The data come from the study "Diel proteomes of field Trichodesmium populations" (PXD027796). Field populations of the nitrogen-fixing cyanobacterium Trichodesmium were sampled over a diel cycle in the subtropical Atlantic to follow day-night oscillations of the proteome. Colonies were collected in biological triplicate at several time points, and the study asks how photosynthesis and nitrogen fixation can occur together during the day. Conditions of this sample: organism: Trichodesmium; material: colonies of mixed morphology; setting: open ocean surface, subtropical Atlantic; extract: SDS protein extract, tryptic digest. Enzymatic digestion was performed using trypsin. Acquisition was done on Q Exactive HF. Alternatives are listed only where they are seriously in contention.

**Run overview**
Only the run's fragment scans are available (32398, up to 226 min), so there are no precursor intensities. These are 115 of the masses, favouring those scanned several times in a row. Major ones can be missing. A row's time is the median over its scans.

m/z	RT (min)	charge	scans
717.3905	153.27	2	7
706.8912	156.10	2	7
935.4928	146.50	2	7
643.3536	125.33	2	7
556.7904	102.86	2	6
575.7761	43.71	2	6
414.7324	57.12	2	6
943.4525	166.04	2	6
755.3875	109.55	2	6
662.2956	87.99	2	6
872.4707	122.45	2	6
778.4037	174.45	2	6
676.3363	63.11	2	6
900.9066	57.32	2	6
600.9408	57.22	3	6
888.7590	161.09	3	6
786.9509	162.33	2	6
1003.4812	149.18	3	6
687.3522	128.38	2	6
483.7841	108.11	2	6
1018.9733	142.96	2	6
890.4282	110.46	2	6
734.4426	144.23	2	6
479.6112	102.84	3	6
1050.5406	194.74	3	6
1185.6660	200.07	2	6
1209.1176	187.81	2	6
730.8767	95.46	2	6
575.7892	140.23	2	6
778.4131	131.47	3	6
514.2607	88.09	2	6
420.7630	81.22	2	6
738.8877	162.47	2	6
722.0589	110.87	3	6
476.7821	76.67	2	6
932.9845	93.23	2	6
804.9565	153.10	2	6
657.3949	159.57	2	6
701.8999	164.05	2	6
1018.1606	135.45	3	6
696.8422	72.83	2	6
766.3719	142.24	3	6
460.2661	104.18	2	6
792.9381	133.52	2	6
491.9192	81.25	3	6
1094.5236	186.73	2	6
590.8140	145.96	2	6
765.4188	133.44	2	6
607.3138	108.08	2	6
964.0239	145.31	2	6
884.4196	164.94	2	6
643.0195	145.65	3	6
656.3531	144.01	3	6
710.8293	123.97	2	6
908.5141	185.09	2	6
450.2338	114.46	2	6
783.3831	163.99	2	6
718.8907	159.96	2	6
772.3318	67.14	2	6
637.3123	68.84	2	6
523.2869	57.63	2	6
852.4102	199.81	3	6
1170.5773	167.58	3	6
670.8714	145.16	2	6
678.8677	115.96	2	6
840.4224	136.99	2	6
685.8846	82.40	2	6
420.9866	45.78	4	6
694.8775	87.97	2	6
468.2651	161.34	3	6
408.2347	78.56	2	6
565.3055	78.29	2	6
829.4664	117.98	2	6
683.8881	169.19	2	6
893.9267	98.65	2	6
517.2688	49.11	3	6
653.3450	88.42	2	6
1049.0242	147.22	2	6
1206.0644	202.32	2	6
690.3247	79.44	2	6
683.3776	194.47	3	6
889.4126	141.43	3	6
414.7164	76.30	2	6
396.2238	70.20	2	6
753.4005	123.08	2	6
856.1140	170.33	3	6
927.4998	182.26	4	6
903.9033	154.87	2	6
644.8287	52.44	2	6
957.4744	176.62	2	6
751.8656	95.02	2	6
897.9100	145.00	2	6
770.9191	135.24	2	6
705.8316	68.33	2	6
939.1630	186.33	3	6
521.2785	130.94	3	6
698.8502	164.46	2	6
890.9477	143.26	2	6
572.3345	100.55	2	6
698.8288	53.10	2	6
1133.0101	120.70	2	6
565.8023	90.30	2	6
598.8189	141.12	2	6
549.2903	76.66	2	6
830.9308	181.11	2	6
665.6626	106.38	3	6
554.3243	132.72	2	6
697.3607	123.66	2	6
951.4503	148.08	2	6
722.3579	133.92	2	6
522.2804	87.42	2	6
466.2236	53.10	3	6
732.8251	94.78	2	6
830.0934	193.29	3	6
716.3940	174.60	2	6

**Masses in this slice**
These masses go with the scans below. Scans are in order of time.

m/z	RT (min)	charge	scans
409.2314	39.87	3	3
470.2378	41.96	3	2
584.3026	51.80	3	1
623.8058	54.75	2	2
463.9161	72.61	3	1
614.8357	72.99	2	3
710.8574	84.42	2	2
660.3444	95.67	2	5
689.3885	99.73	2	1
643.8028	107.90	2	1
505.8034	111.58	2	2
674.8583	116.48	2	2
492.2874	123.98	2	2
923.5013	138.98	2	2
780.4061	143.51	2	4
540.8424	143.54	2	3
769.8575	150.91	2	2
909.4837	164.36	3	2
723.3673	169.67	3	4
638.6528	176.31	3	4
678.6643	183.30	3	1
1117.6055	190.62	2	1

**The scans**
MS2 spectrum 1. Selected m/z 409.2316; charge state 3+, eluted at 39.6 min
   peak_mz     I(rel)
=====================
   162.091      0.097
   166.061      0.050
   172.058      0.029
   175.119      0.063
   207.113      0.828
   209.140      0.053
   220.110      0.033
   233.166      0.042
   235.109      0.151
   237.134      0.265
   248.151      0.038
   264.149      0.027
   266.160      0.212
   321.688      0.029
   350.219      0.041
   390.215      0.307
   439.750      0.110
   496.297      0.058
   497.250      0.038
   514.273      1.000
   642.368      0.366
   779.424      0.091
Annotation:
- y1 +R, 175.119
- y4 +PNQ, 514.273
- y5 +K, 642.368
- y5++, 321.688
- y6 +H, 779.424
- y6++, 390.215
- y7++ +V, 439.750
- y8++ +I, 496.297
- b2 +SF, 235.109
- y4-NH3, 497.250
- a2, 207.113
- internal VH-CO, 209.140
- internal VH, 237.134
- internal HK, 266.160
- internal IVH, 350.219
Hits: {"SFIVHKPNQR": 0.99}

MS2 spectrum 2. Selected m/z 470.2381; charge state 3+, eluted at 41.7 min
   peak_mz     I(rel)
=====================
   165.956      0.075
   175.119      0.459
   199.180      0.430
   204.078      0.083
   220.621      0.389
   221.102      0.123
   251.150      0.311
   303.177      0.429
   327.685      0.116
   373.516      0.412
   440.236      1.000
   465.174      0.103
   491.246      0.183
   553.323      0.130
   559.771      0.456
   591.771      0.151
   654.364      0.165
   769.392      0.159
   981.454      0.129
Annotation:
- y1 +R, 175.119
- y2 +Q, 303.177
- y3 +H, 440.236
- y3++, 220.621
- y4 +L, 553.323
- y5 +T, 654.364
- y5++, 327.685
- y6 +D, 769.392
- y9++ +HM[Oxidation]E, 591.771
- y9-CH4SO++, 559.771
- a2, 199.180
- internal LH, 251.150
Hits: {"LLHM[Oxidation]EDTLHQR": 0.99}

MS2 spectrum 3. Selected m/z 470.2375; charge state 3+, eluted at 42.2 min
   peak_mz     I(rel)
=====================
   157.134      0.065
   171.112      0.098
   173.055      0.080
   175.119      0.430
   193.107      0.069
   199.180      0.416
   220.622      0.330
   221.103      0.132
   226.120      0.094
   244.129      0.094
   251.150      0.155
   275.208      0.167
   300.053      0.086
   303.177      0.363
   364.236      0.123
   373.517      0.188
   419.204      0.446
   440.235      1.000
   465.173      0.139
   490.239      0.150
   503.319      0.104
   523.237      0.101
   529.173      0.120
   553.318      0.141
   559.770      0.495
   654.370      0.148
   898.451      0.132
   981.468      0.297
The same precursor as scan 2 and at about the same time. The peaks in common include scan 2's y1, y2, y3, y3++, y4 and y5.
Annotation:
- y1 +R, 175.119
- y2 +Q, 303.177
- y3 +H, 440.235
- y3++, 220.622
- y4 +L, 553.318
- y5 +T, 654.370
- y7 +ED, 898.451
- y8++ +M[Oxidation], 523.237
- b3 +LLH, 364.236
- y8-CH4SO, 981.468
- a2, 199.180
- internal LH, 251.150
- internal HM[Oxidation]ED, 529.173
Hits: {"LLHM[Oxidation]EDTLHQR": 0.99}

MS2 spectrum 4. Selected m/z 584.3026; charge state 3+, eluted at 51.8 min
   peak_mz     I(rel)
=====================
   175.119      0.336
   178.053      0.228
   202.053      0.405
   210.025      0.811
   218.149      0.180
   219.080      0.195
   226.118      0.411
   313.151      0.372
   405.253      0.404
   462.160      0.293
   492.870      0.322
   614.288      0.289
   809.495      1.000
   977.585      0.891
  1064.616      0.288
Annotation:
- y7, 809.495
- y7++, 405.253
- y9 +PA, 977.585
- y10 +S, 1064.616
- b2 +AM[Oxidation], 219.080
- b4 +EN, 462.160
- internal PQ, 226.118
- internal PQS, 313.151
Hits: {"AM[Oxidation]ENPQSPAPAIRPQK": 0.90}

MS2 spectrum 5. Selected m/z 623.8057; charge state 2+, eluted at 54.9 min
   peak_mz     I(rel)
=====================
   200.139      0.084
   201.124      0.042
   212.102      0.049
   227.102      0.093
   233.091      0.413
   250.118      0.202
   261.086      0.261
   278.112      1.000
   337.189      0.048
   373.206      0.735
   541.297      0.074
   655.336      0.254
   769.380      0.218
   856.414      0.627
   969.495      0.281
Annotation:
- y3 +PEK, 373.206
- y5 +PA, 541.297
- y7 +GG, 655.336
- y8 +N, 769.380
- y9 +S, 856.414
- y10 +I, 969.495
- b2 +YN, 278.112
- b2-NH3, 261.086
- a2, 250.118
- internal IS, 201.124
- internal GGP, 212.102
- internal PE, 227.102
Hits: {"YNISNGGPAPEK": 0.99}

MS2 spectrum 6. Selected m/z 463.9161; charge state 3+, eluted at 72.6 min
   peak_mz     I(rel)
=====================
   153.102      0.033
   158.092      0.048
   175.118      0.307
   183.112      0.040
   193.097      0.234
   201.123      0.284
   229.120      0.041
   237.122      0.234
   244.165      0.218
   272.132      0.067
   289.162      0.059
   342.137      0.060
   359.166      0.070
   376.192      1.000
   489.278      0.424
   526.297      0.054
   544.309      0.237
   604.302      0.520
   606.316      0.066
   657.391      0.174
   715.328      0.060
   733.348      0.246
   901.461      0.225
Annotation:
- y1 +R, 175.118
- y2 +N, 289.162
- y3 +S, 376.192
- y4 +I, 489.278
- y5 +D, 604.302
- y6 +E, 733.348
- b5, 544.309
- b6 +L, 657.391
- b8 +ED, 901.461
- y1-NH3, 158.092
- y2-NH3, 272.132
- y3-NH3, 359.166
- y6-H2O, 715.328
- b5-H2O, 526.297
- internal SL-H2O, 183.112
- internal SL, 201.123
- internal DI, 229.120
Hits: {"KIQSSLEDISNR": 0.99}

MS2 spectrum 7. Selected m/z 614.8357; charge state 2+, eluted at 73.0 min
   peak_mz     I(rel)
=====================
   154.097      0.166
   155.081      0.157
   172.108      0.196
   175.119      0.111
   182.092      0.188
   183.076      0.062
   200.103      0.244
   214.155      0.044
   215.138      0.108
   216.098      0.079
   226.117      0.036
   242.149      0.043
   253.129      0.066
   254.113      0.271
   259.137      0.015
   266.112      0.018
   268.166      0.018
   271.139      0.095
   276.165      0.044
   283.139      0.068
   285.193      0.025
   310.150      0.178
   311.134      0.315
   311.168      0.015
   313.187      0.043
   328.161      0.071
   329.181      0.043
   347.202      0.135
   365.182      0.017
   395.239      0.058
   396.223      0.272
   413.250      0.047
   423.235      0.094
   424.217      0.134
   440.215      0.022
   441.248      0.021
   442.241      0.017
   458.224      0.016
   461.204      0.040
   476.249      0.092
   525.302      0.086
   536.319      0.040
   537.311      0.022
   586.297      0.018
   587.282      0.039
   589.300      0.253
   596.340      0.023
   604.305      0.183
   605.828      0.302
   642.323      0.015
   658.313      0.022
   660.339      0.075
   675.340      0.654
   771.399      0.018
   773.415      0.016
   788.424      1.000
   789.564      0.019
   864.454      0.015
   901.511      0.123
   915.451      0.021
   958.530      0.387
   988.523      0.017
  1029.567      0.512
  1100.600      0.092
Annotation:
- y1 +R, 175.119
- y2 +T, 276.165
- y3 +A, 347.202
- y4 +E, 476.249
- y5 +Q, 604.305
- y6 +A, 675.340
- y7 +I, 788.424
- y8 +I, 901.511
- y9 +G, 958.530
- y10 +A, 1029.567
- y11 +A, 1100.600
- b2 +QA, 200.103
- b3 +A, 271.139
- b4 +G, 328.161
- b5 +I, 441.248
- y2-NH3, 259.137
- y5-H2O, 586.297
- y5-NH3, 587.282
- y6-NH3, 658.313
- y7-NH3, 771.399
- b2-H2O, 182.092
- b2-NH3, 183.076
- b3-H2O, 253.129
- b3-NH3, 254.113
- b4-H2O, 310.150
- b4-NH3, 311.134
- b5-H2O, 423.235
- b5-NH3, 424.217
- b6-H2O, 536.319
- b9-H2O, 864.454
- a2, 172.108
- a5, 413.250
- precursor-H2O++, 605.828
- internal AGI, 242.149
- internal IAQ, 313.187
Hits: {"QAAGIIAQEATR": 0.99}

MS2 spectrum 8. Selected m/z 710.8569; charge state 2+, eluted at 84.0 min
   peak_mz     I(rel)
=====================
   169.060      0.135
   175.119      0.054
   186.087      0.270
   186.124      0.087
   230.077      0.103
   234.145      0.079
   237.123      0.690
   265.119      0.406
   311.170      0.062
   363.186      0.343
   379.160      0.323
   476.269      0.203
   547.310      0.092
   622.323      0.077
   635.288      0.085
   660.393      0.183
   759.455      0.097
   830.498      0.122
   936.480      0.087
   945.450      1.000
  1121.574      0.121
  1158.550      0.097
Annotation:
- y3 +SEK, 363.186
- y4 +I, 476.269
- y5 +A, 547.310
- y6 +L, 660.393
- y7 +V, 759.455
- y8 +A, 830.498
- y11 +GSM[Oxidation], 1121.574
- b2 +GQ, 186.087
- b10, 945.450
- b2-NH3, 169.060
Hits: {"GQNGSM[Oxidation]AVLAISEK": 0.99}

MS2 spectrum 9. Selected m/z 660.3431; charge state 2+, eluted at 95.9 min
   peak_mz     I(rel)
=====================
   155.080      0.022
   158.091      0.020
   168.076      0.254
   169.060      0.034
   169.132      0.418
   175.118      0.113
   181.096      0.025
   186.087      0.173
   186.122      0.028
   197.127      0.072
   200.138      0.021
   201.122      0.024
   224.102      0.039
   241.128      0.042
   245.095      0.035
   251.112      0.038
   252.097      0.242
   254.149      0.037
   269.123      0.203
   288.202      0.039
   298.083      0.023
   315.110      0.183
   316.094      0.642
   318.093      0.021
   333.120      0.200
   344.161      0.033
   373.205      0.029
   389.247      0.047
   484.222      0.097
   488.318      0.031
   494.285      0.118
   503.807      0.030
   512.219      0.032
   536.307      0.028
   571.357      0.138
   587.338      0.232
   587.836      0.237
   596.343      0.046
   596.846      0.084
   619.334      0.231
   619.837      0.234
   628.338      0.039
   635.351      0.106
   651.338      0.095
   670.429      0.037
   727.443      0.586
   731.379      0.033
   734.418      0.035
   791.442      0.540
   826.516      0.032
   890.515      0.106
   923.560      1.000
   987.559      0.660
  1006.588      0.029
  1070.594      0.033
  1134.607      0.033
Annotation:
- y1 +R, 175.118
- y2 +L, 288.202
- y3 +T, 389.247
- y4 +V, 488.318
- y5 +M[Oxidation], 635.351
- y6 +V, 734.418
- y7 +G, 791.442
- y8 +V, 890.515
- y9 +P, 987.559
- y9++, 494.285
- y10 +M[Oxidation], 1134.607
- b2 +QG, 186.087
- b3 +M[Oxidation], 333.120
- y5-CH4SO, 571.357
- y7-CH4SO, 727.443
- y8-CH4SO, 826.516
- y9-CH4SO, 923.560
- y10-CH4SO, 1070.594
- b2-H2O, 168.076
- b2-NH3, 169.060
- b3-CH4SO, 269.123
- b3-H2O, 315.110
- b3-NH3, 316.094
- b5-NH3, 512.219
- a2, 158.091
- precursor-CH4SO++, 628.338
- precursor-H2O++, 651.338
- internal PV-CO, 169.132
- internal PV, 197.127
- internal VT, 201.122
- internal M[Oxidation]P, 245.095
- internal PVG, 254.149
- internal M[Oxidation]PV, 344.161
Hits: {"QGM[Oxidation]PVGVM[Oxidation]VTLR": 0.99}

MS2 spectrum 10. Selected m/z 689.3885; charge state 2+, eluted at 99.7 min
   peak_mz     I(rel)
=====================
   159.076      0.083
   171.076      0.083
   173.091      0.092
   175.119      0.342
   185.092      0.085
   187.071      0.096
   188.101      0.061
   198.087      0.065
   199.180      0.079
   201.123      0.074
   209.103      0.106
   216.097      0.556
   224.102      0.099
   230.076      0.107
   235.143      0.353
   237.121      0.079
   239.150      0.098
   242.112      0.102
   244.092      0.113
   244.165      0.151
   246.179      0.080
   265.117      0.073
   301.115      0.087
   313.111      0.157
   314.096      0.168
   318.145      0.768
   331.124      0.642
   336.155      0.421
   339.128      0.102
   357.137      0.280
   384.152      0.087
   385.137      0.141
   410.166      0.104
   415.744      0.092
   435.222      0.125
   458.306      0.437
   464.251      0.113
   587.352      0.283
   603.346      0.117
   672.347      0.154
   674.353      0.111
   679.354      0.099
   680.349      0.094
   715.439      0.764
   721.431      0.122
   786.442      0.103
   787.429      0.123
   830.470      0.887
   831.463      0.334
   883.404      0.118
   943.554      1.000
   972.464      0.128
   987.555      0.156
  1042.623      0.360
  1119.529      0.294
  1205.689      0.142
Annotation:
- y1 +R, 175.119
- y4 +GII, 458.306
- y5 +E, 587.352
- y6 +K, 715.439
- y7 +D, 830.470
- y8 +I, 943.554
- y9 +V, 1042.623
- y10 +Y, 1205.689
- y10++, 603.346
- b2 +AT, 173.091
- b3 +Y, 336.155
- b4 +V, 435.222
- b3-H2O, 318.145
- internal EG-CO, 159.076
- internal EG, 187.071
- internal TY-CO, 237.121
- internal TY, 265.117
Hits: {"ATYVIDKEGIIR": 0.99}

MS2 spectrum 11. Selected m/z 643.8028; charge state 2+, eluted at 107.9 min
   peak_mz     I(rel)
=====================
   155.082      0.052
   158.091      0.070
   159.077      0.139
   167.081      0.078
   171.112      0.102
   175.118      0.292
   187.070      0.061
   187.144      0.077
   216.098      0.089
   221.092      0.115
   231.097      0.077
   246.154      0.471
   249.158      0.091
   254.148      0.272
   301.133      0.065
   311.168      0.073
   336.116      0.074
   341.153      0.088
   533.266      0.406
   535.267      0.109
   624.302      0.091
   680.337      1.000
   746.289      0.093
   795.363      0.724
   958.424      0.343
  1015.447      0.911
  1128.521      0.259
Annotation:
- y1 +R, 175.118
- y2 +A, 246.154
- y5 +GTE, 533.266
- y6 +F, 680.337
- y7 +D, 795.363
- y8 +Y, 958.424
- y9 +G, 1015.447
- y10 +L, 1128.521
- b2 +GT, 159.077
- y1-NH3, 158.091
- b3-H2O, 254.148
- b4-H2O, 311.168
- internal LG, 171.112
- internal GY, 221.092
- internal TE, 231.097
- internal GYD, 336.116
Hits: {"GTLGYDFGTEAR": 0.99}

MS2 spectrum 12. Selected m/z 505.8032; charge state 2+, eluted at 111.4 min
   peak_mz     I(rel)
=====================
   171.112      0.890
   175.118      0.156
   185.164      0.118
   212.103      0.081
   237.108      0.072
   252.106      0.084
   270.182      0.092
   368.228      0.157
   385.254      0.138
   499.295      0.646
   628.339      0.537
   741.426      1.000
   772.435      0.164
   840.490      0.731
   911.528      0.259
Annotation:
- y1 +R, 175.118
- y3 +PL, 385.254
- y4 +N, 499.295
- y5 +E, 628.339
- y6 +L, 741.426
- y7 +V, 840.490
- y8 +A, 911.528
- b2 +VA, 171.112
- b3 +V, 270.182
- y3-NH3, 368.228
- internal NP, 212.103
Hits: {"VAVLENPLR": 0.99}

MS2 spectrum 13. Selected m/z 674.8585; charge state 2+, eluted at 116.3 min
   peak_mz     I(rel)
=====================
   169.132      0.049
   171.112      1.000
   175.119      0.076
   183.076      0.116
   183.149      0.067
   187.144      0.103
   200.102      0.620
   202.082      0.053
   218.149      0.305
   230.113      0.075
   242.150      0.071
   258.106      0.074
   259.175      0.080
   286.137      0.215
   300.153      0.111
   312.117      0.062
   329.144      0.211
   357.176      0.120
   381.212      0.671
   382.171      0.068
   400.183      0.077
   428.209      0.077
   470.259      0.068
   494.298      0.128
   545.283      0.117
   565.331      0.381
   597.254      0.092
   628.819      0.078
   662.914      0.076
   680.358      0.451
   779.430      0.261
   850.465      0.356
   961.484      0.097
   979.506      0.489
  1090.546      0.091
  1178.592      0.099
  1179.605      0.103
Annotation:
- y2 +AK, 218.149
- y3 +Y, 381.212
- y4 +I, 494.298
- y5 +A, 565.331
- y6 +D, 680.358
- y7 +V, 779.430
- y8 +A, 850.465
- y9 +E, 979.506
- y11 +AQ, 1178.592
- b2 +AV, 171.112
- b3 +A, 242.150
- y10-NH3, 1090.546
- y10-H2O++, 545.283
- internal AQ, 200.102
- internal QE-CO, 230.113
- internal QE, 258.106
- internal AVD, 286.137
- internal EAV, 300.153
- internal AQE, 329.144
- internal AVDA, 357.176
- internal AQEA, 400.183
- y11 isotope, 1179.605
Hits: {"AVAQEAVDAIYAK": 0.99}

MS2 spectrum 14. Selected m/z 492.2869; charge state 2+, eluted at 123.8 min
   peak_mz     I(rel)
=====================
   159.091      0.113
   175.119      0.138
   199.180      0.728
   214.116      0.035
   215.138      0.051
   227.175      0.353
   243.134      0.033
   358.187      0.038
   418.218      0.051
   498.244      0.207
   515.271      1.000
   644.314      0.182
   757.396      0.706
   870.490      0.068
Annotation:
- y1 +R, 175.119
- y3 +GW, 418.218
- y4 +P, 515.271
- y5 +E, 644.314
- y6 +L, 757.396
- b2 +II, 227.175
- y4-NH3, 498.244
- a2, 199.180
- internal LE-CO, 215.138
- internal LE, 243.134
- immonium W, 159.091
Hits: {"IILEPGWR": 0.99}

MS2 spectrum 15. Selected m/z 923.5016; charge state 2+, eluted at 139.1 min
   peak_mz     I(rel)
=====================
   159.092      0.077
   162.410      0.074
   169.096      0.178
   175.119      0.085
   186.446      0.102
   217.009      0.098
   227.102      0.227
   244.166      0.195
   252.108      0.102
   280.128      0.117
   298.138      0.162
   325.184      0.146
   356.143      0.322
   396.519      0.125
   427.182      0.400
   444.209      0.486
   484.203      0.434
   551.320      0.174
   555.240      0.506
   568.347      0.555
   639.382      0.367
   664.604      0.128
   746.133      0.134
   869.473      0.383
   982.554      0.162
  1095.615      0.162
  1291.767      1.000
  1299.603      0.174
Annotation:
- y2 +PK, 244.166
- y5 +PLN, 568.347
- y6 +A, 639.382
- y8 +TE, 869.473
- y9 +L, 982.554
- y12 +PVL, 1291.767
- b2 +AP, 169.096
- b3 +E, 298.138
- b4 +E, 427.182
- b5 +Q, 555.240
- y5-NH3, 551.320
- b3-H2O, 280.128
- internal PE, 227.102
- internal QPV, 325.184
- internal PEE, 356.143
- internal PEEQ, 484.203
Hits: {"APEEQPVLLTEAPLNPK": 0.99}

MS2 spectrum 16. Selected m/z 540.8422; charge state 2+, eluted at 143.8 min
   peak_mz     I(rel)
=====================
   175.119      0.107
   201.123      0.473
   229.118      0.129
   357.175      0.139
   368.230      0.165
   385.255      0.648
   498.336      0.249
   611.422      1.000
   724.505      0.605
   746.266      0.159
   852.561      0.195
Annotation:
- y1 +R, 175.119
- y3 +LP, 385.255
- y4 +I, 498.336
- y5 +L, 611.422
- y6 +L, 724.505
- y7 +Q, 852.561
- b2 +VE, 229.118
- b3 +Q, 357.175
- y3-NH3, 368.230
- a2, 201.123
Hits: {"VEQLLILPR": 0.55, "VQELLILPR": 0.20, "other": 0.25}

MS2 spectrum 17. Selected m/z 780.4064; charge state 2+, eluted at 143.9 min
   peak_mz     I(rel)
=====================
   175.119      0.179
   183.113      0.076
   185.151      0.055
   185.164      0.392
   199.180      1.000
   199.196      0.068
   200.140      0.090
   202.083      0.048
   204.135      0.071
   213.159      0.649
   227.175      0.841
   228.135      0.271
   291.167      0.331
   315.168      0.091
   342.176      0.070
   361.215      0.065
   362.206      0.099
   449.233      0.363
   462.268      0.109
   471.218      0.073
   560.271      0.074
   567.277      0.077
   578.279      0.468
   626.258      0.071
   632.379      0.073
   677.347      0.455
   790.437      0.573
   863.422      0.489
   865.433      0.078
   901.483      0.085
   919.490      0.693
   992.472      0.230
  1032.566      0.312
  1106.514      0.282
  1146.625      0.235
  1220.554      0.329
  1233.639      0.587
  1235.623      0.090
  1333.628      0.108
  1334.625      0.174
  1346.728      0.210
Annotation:
- y2 +GK, 204.135
- y3 +S, 291.167
- y4 +A, 362.206
- y5 +S, 449.233
- y6 +E, 578.279
- y7 +V, 677.347
- y8 +W, 863.422
- y9 +E, 992.472
- y10 +N, 1106.514
- y11 +N, 1220.554
- y12 +I, 1333.628
- b2 +LL, 227.175
- y6-H2O, 560.271
- a2, 199.180
- internal IN-CO, 200.140
- internal IN, 228.135
- internal INN, 342.176
- internal INNE, 471.218
- y12 isotope, 1334.625
Hits: {"LLINNEWVESASGK": 0.99}

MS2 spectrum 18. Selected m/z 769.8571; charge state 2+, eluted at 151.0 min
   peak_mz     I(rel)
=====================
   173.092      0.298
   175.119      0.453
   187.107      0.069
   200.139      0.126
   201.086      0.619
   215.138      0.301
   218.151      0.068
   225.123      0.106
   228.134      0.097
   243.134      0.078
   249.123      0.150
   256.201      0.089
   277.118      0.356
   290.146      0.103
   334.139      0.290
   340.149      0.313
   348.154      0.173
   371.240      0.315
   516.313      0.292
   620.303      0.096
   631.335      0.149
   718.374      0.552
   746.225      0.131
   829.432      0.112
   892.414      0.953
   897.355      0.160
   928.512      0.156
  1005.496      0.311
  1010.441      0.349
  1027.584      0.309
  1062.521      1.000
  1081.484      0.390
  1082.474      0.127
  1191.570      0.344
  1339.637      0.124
Annotation:
- y1 +R, 175.119
- y2 +D, 290.146
- y4 +LI, 516.313
- y5 +D, 631.335
- y6 +S, 718.374
- y7 +C[Propionamide], 892.414
- y8 +L, 1005.496
- y9 +G, 1062.521
- y10 +E, 1191.570
- b2 +AE, 201.086
- b3 +F, 348.154
- a2, 173.092
- internal EF-CO, 249.123
- internal EF, 277.118
- internal FEG, 334.139
Hits: {"AEFEGLC[Propionamide]SDLIDR": 0.90}

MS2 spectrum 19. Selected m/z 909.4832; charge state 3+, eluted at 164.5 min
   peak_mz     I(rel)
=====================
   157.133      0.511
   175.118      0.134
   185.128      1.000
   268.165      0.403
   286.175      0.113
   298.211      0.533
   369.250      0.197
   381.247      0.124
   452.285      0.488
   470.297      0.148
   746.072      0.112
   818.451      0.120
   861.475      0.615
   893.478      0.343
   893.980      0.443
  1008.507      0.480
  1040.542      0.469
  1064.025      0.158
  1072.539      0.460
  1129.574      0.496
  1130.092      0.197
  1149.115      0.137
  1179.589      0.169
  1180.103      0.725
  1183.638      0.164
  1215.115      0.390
Annotation:
- y1 +R, 175.118
- y16++, 893.478
- y18++ +DD, 1008.507
- y19++ +Q, 1072.539
- y21++ +TI, 1179.589
- y22++ +A, 1215.115
- b2 +AI, 185.128
- b3 +I, 298.211
- b4 +A, 369.250
- b5 +T, 470.297
- y16-CH4SO++, 861.475
- y19-NH3++, 1064.025
- b5-H2O, 452.285
- a2, 157.133
- internal IAT-H2O, 268.165
- internal IAT, 286.175
- y16++ isotope, 893.980
Hits: {"AIIATIQDDSPVLRPEM[Oxidation]ATSLALER": 0.90}

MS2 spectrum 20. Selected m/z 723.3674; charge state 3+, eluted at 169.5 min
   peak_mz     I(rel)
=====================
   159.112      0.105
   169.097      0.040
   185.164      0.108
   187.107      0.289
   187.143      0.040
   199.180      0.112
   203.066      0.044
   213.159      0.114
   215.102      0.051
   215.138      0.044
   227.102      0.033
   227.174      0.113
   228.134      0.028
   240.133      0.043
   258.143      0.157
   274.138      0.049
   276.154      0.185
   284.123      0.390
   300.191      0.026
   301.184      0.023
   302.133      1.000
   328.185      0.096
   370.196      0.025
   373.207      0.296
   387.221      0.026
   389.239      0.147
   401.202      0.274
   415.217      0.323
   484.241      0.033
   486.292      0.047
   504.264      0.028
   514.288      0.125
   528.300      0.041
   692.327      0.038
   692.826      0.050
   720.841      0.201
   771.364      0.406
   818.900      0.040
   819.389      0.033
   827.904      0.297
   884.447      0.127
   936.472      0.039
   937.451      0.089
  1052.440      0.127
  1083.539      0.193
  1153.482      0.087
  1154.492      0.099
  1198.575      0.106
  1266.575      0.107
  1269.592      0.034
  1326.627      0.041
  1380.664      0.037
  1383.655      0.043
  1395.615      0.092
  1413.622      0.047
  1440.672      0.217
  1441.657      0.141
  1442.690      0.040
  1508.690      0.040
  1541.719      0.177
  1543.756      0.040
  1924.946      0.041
Annotation:
- y2 +EK, 276.154
- y3 +L, 389.239
- y4 +D, 504.264
- y7 +FRE, 936.472
- y8 +F, 1083.539
- y9 +D, 1198.575
- y11 +GA, 1326.627
- y12 +G, 1383.655
- y12++, 692.327
- y13 +G, 1440.672
- y13++, 720.841
- y14 +T, 1541.719
- y14++, 771.364
- y15++ +L, 827.904
- y16++ +I, 884.447
- b2 +VS, 187.107
- b3 +D, 302.133
- b4 +V, 401.202
- b5 +I, 514.288
- y2-H2O, 258.143
- y15-H2O++, 818.900
- y15-NH3++, 819.389
- b2-H2O, 169.097
- b3-H2O, 284.123
- a2, 159.112
- a3, 274.138
- a4, 373.207
- a5, 486.292
- internal VI-CO, 185.164
- internal LT-CO, 187.143
- internal IL-CO, 199.180
- internal SD, 203.066
- internal VI, 213.159
- internal DV, 215.102
- internal LT, 215.138
- internal IL, 227.174
- internal DVI, 328.185
- internal SDVI, 415.217
- y12++ isotope, 692.826
Hits: {"VSDVILTGGGADFFREDLEK": 0.99}

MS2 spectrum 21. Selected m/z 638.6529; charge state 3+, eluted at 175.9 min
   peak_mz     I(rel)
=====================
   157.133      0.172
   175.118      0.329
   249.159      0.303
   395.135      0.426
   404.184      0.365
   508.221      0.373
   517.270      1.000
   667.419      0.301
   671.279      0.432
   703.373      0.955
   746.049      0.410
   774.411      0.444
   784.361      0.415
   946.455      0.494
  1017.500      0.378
Annotation:
- y1 +R, 175.118
- y3 +ND, 404.184
- y4 +L, 517.270
- y6 +SV, 703.373
- y7 +A, 774.411
- y9 +GD, 946.455
- y10 +A, 1017.500
- b5, 671.279
- b6 +L, 784.361
- a2, 249.159
- internal C[Carbamidomethyl]YA, 395.135
- internal IC[Carbamidomethyl]YA, 508.221
Hits: {"YIC[Carbamidomethyl]YALLAGDASVLNDR": 0.99}

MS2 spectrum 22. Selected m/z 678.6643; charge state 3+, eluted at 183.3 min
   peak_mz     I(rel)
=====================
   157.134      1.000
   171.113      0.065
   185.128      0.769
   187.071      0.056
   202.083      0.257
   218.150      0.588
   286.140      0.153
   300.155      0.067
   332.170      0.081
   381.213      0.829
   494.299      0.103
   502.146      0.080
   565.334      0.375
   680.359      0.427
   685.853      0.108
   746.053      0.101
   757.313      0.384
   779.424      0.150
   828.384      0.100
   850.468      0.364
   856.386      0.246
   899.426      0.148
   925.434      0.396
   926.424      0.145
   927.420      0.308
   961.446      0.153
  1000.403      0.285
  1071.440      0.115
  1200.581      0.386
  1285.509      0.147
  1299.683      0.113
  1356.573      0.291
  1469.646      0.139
Compared with scan 13, this peptide measures about 685.27 Da heavier. Shared peaks include that scan's y2, y3, y4, y5, y6, y7 and y8. Shifted by that mass: scan 13's b2 to 856.386 (b8 here), b3 to 927.420 (b9 here).
Annotation:
- y2 +AK, 218.150
- y3 +Y, 381.213
- y4 +I, 494.299
- y5 +A, 565.334
- y6 +D, 680.359
- y7 +V, 779.424
- y8 +A, 850.468
- y17++, 925.434
- b2 +LA, 185.128
- b7, 757.313
- b8 +V, 856.386
- b9 +A, 927.420
- b14, 1469.646
- y6-NH3++, 332.170
- a2, 157.134
- a8, 828.384
- a9, 899.426
- internal AV, 171.113
- internal DA, 187.071
- internal SN, 202.083
- internal AVD, 286.140
- internal EAV, 300.155
Hits: {"LASNYDAVAQEAVDAIYAK and a sodium ion in place of a proton (+21.982 Da), position not fixed by the fragments": 0.90}

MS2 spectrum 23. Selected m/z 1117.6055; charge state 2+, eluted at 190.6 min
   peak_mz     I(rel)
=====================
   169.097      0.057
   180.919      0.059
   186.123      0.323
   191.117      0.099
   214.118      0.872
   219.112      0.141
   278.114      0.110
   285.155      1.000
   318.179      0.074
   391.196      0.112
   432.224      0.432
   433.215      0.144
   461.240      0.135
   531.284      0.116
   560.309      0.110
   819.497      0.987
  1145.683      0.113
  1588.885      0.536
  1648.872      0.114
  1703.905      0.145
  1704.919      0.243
Annotation:
- y7, 819.497
- y11, 1145.683
- y16, 1588.885
- y17 +D, 1703.905
- b2 +NV, 214.118
- b3 +A, 285.155
- b4 +F, 432.224
- b5 +V, 531.284
- a2, 186.123
- internal PA, 169.097
- internal AF-CO, 191.117
- internal AF, 219.112
- internal VAF, 318.179
- internal PSYL, 461.240
- internal PSYLV, 560.309
- y17 isotope, 1704.919
Hits: {"NVAFVDPASTSGGLVPSYLVLK": 0.90}

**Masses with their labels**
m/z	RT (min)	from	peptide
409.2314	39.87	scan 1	SFIVHKPNQR
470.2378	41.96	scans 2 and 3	LLHM[Oxidation]EDTLHQR
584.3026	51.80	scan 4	AM[Oxidation]ENPQSPAPAIRPQK
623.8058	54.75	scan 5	YNISNGGPAPEK
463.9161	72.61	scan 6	KIQSSLEDISNR
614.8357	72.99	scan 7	QAAGIIAQEATR
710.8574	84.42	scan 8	GQNGSM[Oxidation]AVLAISEK
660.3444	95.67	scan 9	QGM[Oxidation]PVGVM[Oxidation]VTLR
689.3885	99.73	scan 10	ATYVIDKEGIIR
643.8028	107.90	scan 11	GTLGYDFGTEAR
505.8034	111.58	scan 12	VAVLENPLR
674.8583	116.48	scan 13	AVAQEAVDAIYAK
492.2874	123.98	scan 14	IILEPGWR
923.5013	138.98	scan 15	APEEQPVLLTEAPLNPK
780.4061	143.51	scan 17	LLINNEWVESASGK
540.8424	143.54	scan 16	VEQLLILPR (uncertain)
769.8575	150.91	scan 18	AEFEGLC[Propionamide]SDLIDR
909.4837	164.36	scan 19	AIIATIQDDSPVLRPEM[Oxidation]ATSLALER
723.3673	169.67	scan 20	VSDVILTGGGADFFREDLEK
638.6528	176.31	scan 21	YIC[Carbamidomethyl]YALLAGDASVLNDR
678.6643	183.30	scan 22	LASNYDAVAQEAVDAIYAK with a sodium ion in place of a proton (+21.982 Da) (unlocalised)
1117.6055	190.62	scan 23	NVAFVDPASTSGGLVPSYLVLK